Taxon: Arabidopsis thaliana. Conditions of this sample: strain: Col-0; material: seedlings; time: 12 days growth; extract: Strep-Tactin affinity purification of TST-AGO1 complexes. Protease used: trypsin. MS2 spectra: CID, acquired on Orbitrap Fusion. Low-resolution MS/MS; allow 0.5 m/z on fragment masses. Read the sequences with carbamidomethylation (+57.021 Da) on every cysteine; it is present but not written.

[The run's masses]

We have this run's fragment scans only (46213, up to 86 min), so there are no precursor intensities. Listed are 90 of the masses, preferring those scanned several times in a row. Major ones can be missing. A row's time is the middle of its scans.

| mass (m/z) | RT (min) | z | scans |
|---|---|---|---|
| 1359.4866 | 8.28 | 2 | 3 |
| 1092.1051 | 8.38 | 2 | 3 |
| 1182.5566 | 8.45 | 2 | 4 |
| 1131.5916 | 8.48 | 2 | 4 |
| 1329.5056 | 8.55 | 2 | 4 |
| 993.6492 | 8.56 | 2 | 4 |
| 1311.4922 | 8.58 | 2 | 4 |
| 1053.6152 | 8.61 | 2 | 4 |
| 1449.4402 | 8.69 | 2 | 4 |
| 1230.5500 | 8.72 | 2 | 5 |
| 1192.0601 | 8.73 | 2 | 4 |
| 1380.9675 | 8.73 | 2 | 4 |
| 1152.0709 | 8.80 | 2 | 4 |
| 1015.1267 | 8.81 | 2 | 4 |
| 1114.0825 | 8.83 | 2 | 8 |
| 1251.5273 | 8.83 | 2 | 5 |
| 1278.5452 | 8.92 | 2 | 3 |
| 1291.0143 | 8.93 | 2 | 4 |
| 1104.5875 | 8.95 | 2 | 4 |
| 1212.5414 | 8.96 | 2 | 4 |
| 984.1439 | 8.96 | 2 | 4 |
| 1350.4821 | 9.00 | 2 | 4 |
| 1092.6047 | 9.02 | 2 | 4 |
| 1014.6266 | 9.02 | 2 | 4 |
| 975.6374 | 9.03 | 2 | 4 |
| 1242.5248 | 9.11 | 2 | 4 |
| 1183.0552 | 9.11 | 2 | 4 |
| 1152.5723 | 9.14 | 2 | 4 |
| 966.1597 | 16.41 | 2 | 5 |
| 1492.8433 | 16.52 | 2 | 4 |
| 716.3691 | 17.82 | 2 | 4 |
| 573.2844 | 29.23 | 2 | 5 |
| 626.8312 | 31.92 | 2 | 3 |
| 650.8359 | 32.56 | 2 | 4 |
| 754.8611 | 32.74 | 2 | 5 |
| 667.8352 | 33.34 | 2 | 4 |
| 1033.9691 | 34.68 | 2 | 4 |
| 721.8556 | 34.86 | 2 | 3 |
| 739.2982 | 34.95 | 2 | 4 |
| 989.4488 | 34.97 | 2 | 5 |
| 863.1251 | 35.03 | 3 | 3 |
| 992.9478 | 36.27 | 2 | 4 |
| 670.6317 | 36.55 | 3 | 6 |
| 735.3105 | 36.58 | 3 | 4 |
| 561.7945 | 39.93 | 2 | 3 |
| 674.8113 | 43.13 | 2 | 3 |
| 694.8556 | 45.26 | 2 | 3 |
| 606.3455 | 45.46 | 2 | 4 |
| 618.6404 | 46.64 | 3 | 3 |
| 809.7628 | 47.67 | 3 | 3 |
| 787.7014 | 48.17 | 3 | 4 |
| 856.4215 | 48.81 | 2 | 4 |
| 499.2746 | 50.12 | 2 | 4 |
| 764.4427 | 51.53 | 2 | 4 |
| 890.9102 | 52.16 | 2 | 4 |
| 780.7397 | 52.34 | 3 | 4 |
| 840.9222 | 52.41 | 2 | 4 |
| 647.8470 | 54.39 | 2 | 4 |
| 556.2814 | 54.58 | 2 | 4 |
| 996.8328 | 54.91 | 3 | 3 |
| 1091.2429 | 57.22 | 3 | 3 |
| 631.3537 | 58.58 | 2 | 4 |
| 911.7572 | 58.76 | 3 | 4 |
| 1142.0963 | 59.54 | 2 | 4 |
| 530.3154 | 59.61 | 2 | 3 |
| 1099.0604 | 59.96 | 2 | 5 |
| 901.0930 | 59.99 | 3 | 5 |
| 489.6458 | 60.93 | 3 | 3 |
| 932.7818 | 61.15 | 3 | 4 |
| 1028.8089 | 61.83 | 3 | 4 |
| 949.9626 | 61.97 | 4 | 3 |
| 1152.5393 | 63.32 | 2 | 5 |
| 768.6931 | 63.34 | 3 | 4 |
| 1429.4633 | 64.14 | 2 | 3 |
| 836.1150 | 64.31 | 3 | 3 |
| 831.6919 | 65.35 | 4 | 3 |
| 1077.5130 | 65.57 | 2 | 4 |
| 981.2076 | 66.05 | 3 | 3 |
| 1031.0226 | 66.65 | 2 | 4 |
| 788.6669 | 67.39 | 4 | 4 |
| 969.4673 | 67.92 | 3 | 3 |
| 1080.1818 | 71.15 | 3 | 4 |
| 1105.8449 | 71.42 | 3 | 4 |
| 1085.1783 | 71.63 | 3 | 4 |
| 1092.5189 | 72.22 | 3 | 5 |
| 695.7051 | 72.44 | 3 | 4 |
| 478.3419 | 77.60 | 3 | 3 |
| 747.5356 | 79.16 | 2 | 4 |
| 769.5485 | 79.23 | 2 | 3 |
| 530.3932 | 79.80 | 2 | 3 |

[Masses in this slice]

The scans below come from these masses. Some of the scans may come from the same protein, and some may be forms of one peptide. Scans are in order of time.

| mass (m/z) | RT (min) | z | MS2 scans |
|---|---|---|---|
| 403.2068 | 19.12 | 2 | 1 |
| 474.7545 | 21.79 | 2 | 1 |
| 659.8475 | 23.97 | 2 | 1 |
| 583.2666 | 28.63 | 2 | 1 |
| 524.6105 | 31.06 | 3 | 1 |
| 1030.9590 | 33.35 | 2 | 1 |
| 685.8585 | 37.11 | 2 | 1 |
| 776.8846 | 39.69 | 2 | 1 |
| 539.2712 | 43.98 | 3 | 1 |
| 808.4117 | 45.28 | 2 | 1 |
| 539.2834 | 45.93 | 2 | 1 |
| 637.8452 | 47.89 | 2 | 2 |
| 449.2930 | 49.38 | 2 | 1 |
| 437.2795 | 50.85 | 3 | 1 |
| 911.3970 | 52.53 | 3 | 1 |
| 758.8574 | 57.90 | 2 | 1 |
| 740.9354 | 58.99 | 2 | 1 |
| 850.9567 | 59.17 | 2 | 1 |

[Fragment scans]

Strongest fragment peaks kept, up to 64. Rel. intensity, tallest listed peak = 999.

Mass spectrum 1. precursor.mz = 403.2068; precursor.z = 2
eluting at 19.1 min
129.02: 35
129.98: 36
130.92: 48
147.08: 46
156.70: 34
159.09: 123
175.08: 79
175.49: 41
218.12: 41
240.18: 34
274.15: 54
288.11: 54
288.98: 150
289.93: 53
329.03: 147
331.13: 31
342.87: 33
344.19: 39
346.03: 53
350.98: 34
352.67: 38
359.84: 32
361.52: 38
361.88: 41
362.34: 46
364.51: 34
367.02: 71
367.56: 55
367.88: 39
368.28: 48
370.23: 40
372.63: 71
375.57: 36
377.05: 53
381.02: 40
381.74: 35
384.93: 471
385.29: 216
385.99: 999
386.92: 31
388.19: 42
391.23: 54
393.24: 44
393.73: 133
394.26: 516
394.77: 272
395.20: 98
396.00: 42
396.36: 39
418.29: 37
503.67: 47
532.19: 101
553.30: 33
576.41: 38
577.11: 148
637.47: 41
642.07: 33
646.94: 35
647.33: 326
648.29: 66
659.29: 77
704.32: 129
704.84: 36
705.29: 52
Assignments: 147.08 y1, 159.09 b2, 218.12 y2, 274.15 b3, 331.13 y3, 388.19 b4, 394.26 precursor-H2O^2, 418.29 y4, 532.19 y5, 647.33 y6, 648.29 y6 isotope, 659.29 b7, 704.32 y7
Putative IDs:
1. TGDNSLAK | 0.99

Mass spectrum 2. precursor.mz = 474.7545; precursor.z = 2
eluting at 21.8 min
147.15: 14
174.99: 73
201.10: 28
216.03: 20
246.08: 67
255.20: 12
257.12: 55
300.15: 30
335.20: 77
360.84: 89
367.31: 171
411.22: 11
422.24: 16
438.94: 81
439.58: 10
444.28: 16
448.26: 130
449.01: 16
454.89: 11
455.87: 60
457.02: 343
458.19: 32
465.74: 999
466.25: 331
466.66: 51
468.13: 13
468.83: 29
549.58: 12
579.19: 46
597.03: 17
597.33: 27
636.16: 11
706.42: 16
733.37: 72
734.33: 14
Assignments: 216.03 b2, 335.20 y3, 367.31 y7^2, 448.26 y4, 465.74 precursor-H2O^2, 597.33 b6-NH3, 733.37 y7, 734.33 y7 isotope
Putative IDs:
1. QSPSTISTK | 0.99

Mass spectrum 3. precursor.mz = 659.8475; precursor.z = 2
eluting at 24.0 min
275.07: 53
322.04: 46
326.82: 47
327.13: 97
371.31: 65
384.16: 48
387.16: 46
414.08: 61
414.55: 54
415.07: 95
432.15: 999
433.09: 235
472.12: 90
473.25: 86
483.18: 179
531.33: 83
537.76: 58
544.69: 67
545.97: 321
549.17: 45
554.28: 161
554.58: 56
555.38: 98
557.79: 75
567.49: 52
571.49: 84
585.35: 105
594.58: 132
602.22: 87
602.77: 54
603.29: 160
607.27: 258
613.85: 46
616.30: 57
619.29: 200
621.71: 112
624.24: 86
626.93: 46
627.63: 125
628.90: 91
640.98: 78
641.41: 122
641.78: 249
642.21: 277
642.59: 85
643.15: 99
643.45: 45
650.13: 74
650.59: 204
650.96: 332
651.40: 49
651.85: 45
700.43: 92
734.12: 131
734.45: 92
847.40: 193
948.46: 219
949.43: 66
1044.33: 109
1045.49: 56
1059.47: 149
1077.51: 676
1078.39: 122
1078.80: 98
Assignments: 275.07 y2, 371.31 b3, 387.16 y3-NH3, 472.12 b4, 585.35 b5, 602.22 y5-NH3, 603.29 y10^2, 619.29 y5, 650.96 precursor-H2O^2, 700.43 b6, 734.45 y6, 847.40 y7, 948.46 y8, 949.43 y8 isotope, 1059.47 y9-H2O, 1077.51 y9, 1078.39 y9 isotope
Putative IDs:
1. IKETLDNTEQK | 0.99

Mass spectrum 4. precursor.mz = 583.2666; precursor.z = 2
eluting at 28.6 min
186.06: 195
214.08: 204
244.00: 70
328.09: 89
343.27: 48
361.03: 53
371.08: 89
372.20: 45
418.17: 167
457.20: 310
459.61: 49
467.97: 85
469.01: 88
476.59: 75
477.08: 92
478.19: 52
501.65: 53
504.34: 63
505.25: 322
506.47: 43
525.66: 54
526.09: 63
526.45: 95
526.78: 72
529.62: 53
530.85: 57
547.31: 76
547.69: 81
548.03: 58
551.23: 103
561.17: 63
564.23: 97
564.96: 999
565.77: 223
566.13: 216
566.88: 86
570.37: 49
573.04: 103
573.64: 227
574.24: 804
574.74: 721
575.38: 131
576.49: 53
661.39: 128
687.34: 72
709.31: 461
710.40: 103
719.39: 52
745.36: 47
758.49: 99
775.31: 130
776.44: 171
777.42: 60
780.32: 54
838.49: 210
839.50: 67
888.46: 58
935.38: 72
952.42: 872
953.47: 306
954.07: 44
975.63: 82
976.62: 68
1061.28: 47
Assignments: 186.06 a2, 214.08 b2, 328.09 b3, 418.17 y4, 457.20 b4, 505.25 y5, 526.45 y10^2, 574.24 precursor-H2O^2, 661.39 b6, 709.31 y7, 710.40 y7 isotope, 838.49 y8, 839.50 y8 isotope, 935.38 y9-NH3, 952.42 y9, 953.47 y9 isotope
Putative IDs:
1. NVNEGFSGGER | 0.99

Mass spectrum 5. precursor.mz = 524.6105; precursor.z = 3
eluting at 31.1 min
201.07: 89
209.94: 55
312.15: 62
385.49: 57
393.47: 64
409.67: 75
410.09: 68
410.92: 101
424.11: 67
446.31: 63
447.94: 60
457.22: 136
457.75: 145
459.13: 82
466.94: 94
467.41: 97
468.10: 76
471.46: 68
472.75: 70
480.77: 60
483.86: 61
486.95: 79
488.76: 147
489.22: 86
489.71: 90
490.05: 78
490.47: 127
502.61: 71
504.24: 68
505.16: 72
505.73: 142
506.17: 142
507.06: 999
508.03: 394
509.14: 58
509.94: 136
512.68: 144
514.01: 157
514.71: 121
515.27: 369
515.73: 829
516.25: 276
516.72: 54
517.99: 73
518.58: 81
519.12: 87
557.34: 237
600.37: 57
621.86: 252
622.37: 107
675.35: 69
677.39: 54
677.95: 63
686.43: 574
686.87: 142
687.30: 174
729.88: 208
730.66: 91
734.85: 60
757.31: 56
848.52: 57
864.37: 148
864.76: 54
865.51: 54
Assignments: 201.07 b2, 312.15 b3-H2O, 457.75 y8^2, 459.13 b4, 506.17 b9^2, 514.01 y9^2, 557.34 y10^2, 621.86 y11^2, 686.43 y12^2, 729.88 y13^2, 757.31 y7
Putative IDs:
1. LSEESIRPVNSNAR | 0.99

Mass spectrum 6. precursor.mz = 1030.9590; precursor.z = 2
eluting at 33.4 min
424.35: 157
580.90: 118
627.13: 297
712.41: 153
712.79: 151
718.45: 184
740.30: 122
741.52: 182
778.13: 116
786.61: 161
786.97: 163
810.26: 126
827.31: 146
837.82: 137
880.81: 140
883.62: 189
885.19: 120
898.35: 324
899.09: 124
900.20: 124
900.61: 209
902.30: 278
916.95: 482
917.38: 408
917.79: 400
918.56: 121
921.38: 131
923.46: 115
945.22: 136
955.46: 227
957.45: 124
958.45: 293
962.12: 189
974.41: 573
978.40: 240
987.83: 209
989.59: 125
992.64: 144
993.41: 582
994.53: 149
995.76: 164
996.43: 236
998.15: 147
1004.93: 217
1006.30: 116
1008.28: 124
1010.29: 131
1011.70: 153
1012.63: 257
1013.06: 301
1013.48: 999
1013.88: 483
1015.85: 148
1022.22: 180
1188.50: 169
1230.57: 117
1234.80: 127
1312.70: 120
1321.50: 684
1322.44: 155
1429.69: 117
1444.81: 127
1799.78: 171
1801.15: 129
Assignments: 627.13 b5, 712.41 a6, 718.45 y8, 740.30 b6, 786.61 y19^2 or b19^2, 810.26 b7-NH3, 827.31 b7, 923.46 b9-H2O, 1010.29 b10-H2O, 1022.22 precursor-H2O^2, 1321.50 y17, 1322.44 y17 isotope, 1799.78 b21
Putative IDs:
1. [Acetyl]-MQSTHISGGSSGGGGGGGGEVSR | 0.90

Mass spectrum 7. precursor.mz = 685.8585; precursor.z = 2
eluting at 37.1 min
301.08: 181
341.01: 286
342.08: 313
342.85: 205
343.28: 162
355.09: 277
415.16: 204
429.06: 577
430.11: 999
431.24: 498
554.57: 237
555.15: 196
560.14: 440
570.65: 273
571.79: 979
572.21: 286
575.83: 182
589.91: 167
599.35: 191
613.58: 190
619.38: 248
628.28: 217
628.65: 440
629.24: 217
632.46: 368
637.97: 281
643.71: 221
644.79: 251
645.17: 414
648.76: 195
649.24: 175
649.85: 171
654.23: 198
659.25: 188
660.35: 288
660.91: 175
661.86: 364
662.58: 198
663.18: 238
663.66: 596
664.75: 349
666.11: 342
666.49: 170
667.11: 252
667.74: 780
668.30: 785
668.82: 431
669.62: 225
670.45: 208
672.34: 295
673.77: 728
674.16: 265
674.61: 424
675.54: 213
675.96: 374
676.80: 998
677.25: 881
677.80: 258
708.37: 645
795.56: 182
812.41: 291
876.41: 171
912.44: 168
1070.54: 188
Assignments: 301.08 y3, 415.16 y4, 575.83 y11^2, 663.18 b6, 676.80 precursor-H2O^2, 708.37 y7, 795.56 y8, 1070.54 b10
Putative IDs:
1. YGLNQSPPVNPKG | 0.90

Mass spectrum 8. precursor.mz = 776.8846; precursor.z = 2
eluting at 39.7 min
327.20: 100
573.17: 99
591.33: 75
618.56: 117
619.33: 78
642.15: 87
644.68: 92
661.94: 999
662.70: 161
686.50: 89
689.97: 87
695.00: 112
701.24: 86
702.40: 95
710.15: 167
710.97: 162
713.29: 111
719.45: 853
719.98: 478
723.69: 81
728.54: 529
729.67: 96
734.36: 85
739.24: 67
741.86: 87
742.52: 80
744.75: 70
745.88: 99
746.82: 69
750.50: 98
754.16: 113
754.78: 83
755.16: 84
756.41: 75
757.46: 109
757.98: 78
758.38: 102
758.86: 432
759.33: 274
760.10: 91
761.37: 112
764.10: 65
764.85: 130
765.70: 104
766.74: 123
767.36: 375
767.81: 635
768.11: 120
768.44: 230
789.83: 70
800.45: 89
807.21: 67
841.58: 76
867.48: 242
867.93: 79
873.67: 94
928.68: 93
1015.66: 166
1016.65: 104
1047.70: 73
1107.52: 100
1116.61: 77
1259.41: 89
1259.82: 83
Assignments: 573.17 b5, 618.56 y11^2, 661.94 y12^2, 686.50 b6, 719.45 y13^2, 767.81 precursor-H2O^2, 867.48 y8, 1259.41 b12
Putative IDs:
1. DDSVRLPSSSSQFK | 0.90

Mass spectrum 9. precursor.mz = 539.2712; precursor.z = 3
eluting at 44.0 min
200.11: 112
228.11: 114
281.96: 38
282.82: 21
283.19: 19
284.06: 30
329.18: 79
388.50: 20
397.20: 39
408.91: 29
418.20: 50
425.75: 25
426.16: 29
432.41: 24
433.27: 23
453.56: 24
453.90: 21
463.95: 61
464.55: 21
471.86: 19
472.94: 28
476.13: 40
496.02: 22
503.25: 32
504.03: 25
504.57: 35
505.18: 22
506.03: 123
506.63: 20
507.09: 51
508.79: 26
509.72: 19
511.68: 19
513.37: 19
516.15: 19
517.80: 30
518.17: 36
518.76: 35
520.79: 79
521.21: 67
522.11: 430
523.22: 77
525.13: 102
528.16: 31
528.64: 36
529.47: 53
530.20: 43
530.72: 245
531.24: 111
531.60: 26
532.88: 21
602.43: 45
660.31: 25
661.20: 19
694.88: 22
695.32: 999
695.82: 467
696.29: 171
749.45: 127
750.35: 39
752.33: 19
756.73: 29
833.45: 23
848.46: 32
Assignments: none made
Putative IDs: no peptide assigned

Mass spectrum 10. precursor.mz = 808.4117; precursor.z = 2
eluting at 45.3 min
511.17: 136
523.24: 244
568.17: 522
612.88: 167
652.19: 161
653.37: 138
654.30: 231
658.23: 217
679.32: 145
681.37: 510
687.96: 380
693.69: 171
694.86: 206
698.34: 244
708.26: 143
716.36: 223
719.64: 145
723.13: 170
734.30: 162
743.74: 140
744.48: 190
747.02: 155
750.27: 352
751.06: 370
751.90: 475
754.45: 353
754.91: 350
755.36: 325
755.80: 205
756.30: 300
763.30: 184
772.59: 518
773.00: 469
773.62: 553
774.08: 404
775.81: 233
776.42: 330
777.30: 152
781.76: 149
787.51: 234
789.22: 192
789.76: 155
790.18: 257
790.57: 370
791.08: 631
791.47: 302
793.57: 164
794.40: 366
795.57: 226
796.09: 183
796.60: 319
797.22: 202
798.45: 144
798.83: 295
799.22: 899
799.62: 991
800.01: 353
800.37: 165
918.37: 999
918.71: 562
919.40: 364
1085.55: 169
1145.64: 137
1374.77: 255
Assignments: 511.17 b6-NH3, 523.24 y5, 568.17 b7-NH3, 687.96 y15^2, 698.34 b8, 744.48 y16^2, 750.27 y7, 799.62 precursor-H2O^2, 918.37 y9, 1145.64 y12, 1374.77 y15
Putative IDs:
1. QIGGDGGLPANLAGM[Oxidation]TK | 0.90

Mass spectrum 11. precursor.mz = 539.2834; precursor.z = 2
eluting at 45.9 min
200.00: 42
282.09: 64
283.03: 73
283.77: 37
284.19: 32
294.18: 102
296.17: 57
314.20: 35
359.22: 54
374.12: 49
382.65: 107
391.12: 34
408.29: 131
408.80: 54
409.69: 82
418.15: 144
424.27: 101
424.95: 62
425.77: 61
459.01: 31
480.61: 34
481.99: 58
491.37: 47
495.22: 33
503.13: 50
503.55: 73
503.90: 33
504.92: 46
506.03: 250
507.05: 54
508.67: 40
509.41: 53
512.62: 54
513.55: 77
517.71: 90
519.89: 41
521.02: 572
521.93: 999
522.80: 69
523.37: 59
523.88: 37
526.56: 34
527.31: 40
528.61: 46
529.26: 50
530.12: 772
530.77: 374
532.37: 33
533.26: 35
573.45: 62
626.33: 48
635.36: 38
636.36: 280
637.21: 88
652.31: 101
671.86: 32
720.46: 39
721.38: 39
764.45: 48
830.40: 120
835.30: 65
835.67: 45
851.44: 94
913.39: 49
Assignments: 294.18 y2, 296.17 b3-H2O, 314.20 b3, 382.65 y6^2, 408.29 y3, 418.15 y7^2, 424.27 b4-H2O, 521.02 y4, 530.12 precursor-H2O^2, 636.36 y5, 637.21 y5 isotope, 652.31 b6-H2O, 764.45 y6, 913.39 b8-H2O
Putative IDs:
1. ELAQDLNFK | 0.99

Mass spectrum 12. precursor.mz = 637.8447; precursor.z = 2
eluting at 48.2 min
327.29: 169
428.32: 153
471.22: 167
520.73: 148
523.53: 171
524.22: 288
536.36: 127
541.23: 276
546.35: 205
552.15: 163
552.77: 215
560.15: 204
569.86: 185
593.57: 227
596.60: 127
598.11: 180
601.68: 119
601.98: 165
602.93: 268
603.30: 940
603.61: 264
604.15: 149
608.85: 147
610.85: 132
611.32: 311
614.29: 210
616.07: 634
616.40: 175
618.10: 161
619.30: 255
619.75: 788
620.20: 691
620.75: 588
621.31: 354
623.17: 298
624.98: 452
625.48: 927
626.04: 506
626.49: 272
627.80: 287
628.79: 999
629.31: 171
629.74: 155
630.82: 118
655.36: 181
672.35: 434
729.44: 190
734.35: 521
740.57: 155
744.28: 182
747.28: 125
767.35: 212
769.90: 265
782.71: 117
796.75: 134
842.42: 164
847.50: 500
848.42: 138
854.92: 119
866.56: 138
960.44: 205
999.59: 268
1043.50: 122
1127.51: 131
Assignments: 428.32 b4, 524.22 b5-NH3, 541.23 b5, 546.35 y6, 603.30 y7, 628.79 precursor-H2O^2, 655.36 b6-NH3, 672.35 b6, 729.44 b7, 734.35 y8, 847.50 y9, 848.42 y9 isotope, 960.44 y10
Putative IDs:
1. SNILLMGPTGSGK | 0.90

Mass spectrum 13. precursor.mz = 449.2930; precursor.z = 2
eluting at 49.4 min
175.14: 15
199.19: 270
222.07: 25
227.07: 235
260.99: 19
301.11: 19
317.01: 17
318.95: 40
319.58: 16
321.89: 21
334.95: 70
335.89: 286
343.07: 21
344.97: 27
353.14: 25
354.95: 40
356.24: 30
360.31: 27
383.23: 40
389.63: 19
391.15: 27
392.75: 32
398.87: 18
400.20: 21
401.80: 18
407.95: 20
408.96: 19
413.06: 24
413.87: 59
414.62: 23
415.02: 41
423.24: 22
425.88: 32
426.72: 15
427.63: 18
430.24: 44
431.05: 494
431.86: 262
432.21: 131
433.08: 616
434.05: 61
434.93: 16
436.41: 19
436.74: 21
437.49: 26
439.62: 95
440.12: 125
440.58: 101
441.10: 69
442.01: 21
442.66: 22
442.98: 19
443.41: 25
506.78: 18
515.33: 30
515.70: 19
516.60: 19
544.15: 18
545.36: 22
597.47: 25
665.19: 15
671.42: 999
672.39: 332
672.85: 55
Assignments: 199.19 a2, 227.07 b2, 383.23 b4, 440.12 precursor-H2O^2, 515.33 y5, 671.42 y7, 672.39 y7 isotope
Putative IDs:
1. LLGVTLGPK | 0.95

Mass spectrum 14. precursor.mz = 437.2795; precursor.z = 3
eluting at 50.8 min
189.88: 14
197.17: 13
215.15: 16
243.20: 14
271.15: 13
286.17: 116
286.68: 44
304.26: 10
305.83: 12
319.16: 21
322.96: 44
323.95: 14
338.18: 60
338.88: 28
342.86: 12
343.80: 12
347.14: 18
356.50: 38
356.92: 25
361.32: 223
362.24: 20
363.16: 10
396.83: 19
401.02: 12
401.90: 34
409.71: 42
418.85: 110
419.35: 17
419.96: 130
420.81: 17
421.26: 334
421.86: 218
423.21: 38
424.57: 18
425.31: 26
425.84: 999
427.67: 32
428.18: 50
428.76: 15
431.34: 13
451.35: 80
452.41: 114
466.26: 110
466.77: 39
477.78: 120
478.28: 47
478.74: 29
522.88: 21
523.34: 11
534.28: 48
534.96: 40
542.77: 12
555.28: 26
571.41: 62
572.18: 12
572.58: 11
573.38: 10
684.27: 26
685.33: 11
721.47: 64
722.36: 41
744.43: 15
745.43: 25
Assignments: 286.17 y5^2, 338.18 b3-H2O, 361.32 y3, 362.24 y3 isotope, 418.85 b7^2, 421.26 y7^2, 451.35 b4-H2O, 466.26 b8-H2O^2, 477.78 y8^2, 571.41 y5, 721.47 b6-H2O
Putative IDs:
1. EILIRNPLLTK | 0.99

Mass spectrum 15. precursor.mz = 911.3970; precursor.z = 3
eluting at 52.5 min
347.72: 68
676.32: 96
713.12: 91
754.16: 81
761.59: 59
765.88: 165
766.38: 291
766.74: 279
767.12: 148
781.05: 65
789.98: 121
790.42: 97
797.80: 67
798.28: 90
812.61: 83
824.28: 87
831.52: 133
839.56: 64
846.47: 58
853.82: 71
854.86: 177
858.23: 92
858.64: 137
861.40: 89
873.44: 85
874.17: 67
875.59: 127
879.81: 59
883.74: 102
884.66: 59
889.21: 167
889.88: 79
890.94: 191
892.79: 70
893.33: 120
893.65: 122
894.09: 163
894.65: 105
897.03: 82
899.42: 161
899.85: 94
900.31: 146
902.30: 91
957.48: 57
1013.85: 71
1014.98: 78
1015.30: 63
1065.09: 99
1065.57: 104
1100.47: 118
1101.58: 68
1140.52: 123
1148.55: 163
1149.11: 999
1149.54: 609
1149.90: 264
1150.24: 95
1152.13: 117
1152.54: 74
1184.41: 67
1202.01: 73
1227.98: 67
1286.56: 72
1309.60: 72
Assignments: 676.32 b6, 890.94 b17^2, 1149.11 y10, 1309.60 y11
Putative IDs:
1. VACCGQGAYNGQGVCTPLSTLCSDR via the M+1 peak | 0.45

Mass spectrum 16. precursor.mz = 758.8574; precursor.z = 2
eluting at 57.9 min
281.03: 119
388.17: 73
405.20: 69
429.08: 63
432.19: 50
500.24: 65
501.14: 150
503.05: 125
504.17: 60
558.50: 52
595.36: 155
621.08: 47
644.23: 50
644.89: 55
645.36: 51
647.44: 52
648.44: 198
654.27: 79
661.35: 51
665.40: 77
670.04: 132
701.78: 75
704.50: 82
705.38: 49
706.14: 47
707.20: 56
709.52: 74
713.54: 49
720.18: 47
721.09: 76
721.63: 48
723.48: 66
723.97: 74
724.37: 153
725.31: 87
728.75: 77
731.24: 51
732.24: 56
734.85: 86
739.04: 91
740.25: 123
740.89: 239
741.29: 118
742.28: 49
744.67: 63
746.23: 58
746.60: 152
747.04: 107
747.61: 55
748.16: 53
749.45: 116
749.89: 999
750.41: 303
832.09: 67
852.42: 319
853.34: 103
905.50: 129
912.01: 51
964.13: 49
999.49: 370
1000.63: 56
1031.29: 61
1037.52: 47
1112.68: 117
Assignments: 388.17 b3-NH3, 405.20 b3, 432.19 y3, 501.14 b4-NH3, 595.36 y4, 647.44 b5-H2O, 648.44 b5-NH3, 665.40 b5, 724.37 y5, 725.31 y5 isotope, 749.89 precursor-H2O^2, 852.42 y6, 853.34 y6 isotope, 905.50 b7-NH3, 999.49 y7, 1000.63 y7 isotope, 1112.68 y8
Putative IDs:
1. QFELFQEYQER | 0.99

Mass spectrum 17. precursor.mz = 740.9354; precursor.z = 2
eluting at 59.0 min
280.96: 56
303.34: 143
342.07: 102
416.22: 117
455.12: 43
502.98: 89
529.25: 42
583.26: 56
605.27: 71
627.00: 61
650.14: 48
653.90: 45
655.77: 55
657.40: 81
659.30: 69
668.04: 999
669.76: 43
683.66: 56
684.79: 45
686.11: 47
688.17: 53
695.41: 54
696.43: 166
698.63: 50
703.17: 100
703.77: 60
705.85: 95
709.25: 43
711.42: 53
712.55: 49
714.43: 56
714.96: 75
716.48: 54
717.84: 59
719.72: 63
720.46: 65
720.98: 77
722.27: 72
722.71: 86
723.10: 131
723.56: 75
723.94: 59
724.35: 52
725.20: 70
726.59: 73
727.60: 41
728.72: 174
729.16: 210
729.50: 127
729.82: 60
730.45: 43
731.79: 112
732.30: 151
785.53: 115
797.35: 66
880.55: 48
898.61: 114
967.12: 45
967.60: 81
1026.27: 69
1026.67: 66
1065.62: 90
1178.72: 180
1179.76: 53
Assignments: 303.34 y2, 342.07 b3, 416.22 y3, 529.25 y4, 583.26 b5, 657.40 y5, 668.04 b11^2, 696.43 b6, 731.79 precursor-H2O^2, 785.53 y6, 880.55 y7-H2O, 898.61 y7, 1026.67 y8, 1065.62 b9, 1178.72 b10, 1179.76 b10 isotope
Putative IDs:
1. NQVLQLQQILRQ | 0.99

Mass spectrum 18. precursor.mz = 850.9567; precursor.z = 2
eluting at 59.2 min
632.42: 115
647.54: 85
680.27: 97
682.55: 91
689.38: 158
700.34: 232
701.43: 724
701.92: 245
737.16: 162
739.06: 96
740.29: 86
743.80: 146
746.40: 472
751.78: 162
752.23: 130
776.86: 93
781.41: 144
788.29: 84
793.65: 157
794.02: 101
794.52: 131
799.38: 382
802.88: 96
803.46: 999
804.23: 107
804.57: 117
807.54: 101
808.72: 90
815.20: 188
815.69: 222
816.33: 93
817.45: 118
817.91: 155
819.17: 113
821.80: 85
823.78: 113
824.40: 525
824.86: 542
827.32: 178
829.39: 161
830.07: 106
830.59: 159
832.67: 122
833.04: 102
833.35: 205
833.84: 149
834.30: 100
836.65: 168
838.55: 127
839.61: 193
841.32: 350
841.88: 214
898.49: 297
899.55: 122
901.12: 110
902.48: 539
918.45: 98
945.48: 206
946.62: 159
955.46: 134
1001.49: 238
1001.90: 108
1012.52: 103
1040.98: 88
Assignments: 632.42 y5, 689.38 y6, 700.34 b7, 746.40 y7, 781.41 b8-H2O, 799.38 b8, 803.46 y8, 898.49 b9, 899.55 b9 isotope, 902.48 y9, 955.46 b10, 1001.49 y10, 1012.52 b11
Putative IDs:
1. SAIEEGIVVGGGCALLR | 0.90

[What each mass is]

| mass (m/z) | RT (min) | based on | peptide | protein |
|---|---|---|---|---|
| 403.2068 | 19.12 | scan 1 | TGDNSLAK | ABCI6 |
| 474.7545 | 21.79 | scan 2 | QSPSTISTK | FTSZ1 |
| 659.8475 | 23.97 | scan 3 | IKETLDNTEQK | CPN60B4 |
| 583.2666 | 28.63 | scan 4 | NVNEGFSGGER | ABCI6 |
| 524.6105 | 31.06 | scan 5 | LSEESIRPVNSNAR | Pre-mRNA cleavage complex 2 Pcf11-like protein (F4IMY0) |
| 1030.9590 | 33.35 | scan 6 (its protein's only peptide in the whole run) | [Acetyl]-MQSTHISGGSSGGGGGGGGEVSR | BHLH80 (rests on one peptide) |
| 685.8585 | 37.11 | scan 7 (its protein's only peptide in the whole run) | YGLNQSPPVNPKG | TOM2AH2 (rests on one peptide) |
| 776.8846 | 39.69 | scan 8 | DDSVRLPSSSSQFK | Pre-mRNA cleavage complex 2 Pcf11-like protein (F4IMY0) |
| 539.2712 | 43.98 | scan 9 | unassigned | - |
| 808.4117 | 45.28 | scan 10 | QIGGDGGLPANLAGM[Oxidation]TK | ESP1 (A0A178W8Y4) |
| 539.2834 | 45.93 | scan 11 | ELAQDLNFK | SCPL42 |
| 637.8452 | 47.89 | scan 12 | SNILLMGPTGSGK | CLPX1 |
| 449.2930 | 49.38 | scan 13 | LLGVTLGPK | CPN60B4 |
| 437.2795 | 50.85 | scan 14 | EILIRNPLLTK | ESP1 (A0A178W8Y4) |
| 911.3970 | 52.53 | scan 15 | VACCGQGAYNGQGVCTPLSTLCSDR via the M+1 peak (only a guess) | At4g28780, if the peptide is right |
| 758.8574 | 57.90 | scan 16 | QFELFQEYQER | At4g28780 |
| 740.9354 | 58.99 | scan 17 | NQVLQLQQILRQ | ESP1 (A0A178W8Y4) |
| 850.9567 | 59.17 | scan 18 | SAIEEGIVVGGGCALLR | CPN60B4 |

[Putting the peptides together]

- Scans 1 and 4: 2 peptides of ABC transporter I family member 6, chloroplastic (ABCI6, Q9CAF5). These scans cover residues 233-243 and 319-326 of its 338 residues.
- Scans 3, 13 and 18: 3 peptides of Chaperonin 60 subunit beta 4, chloroplastic (CPN60B4, Q9C667). These scans cover residues 65-73, 443-459 and 467-477 of its 611 residues.
- Scans 5 and 8: 2 peptides of Pre-mRNA cleavage complex 2 Pcf11-like protein (At2g36480, F4IMY0). These scans cover residues 22-35 and 563-576 of its 963 residues.
- Scans 10, 14 and 17: 3 peptides of ESP1 (AXX17_At1g68120, A0A178W8Y4). These scans cover residues 5-21, 44-54 and 377-388 of its 388 residues.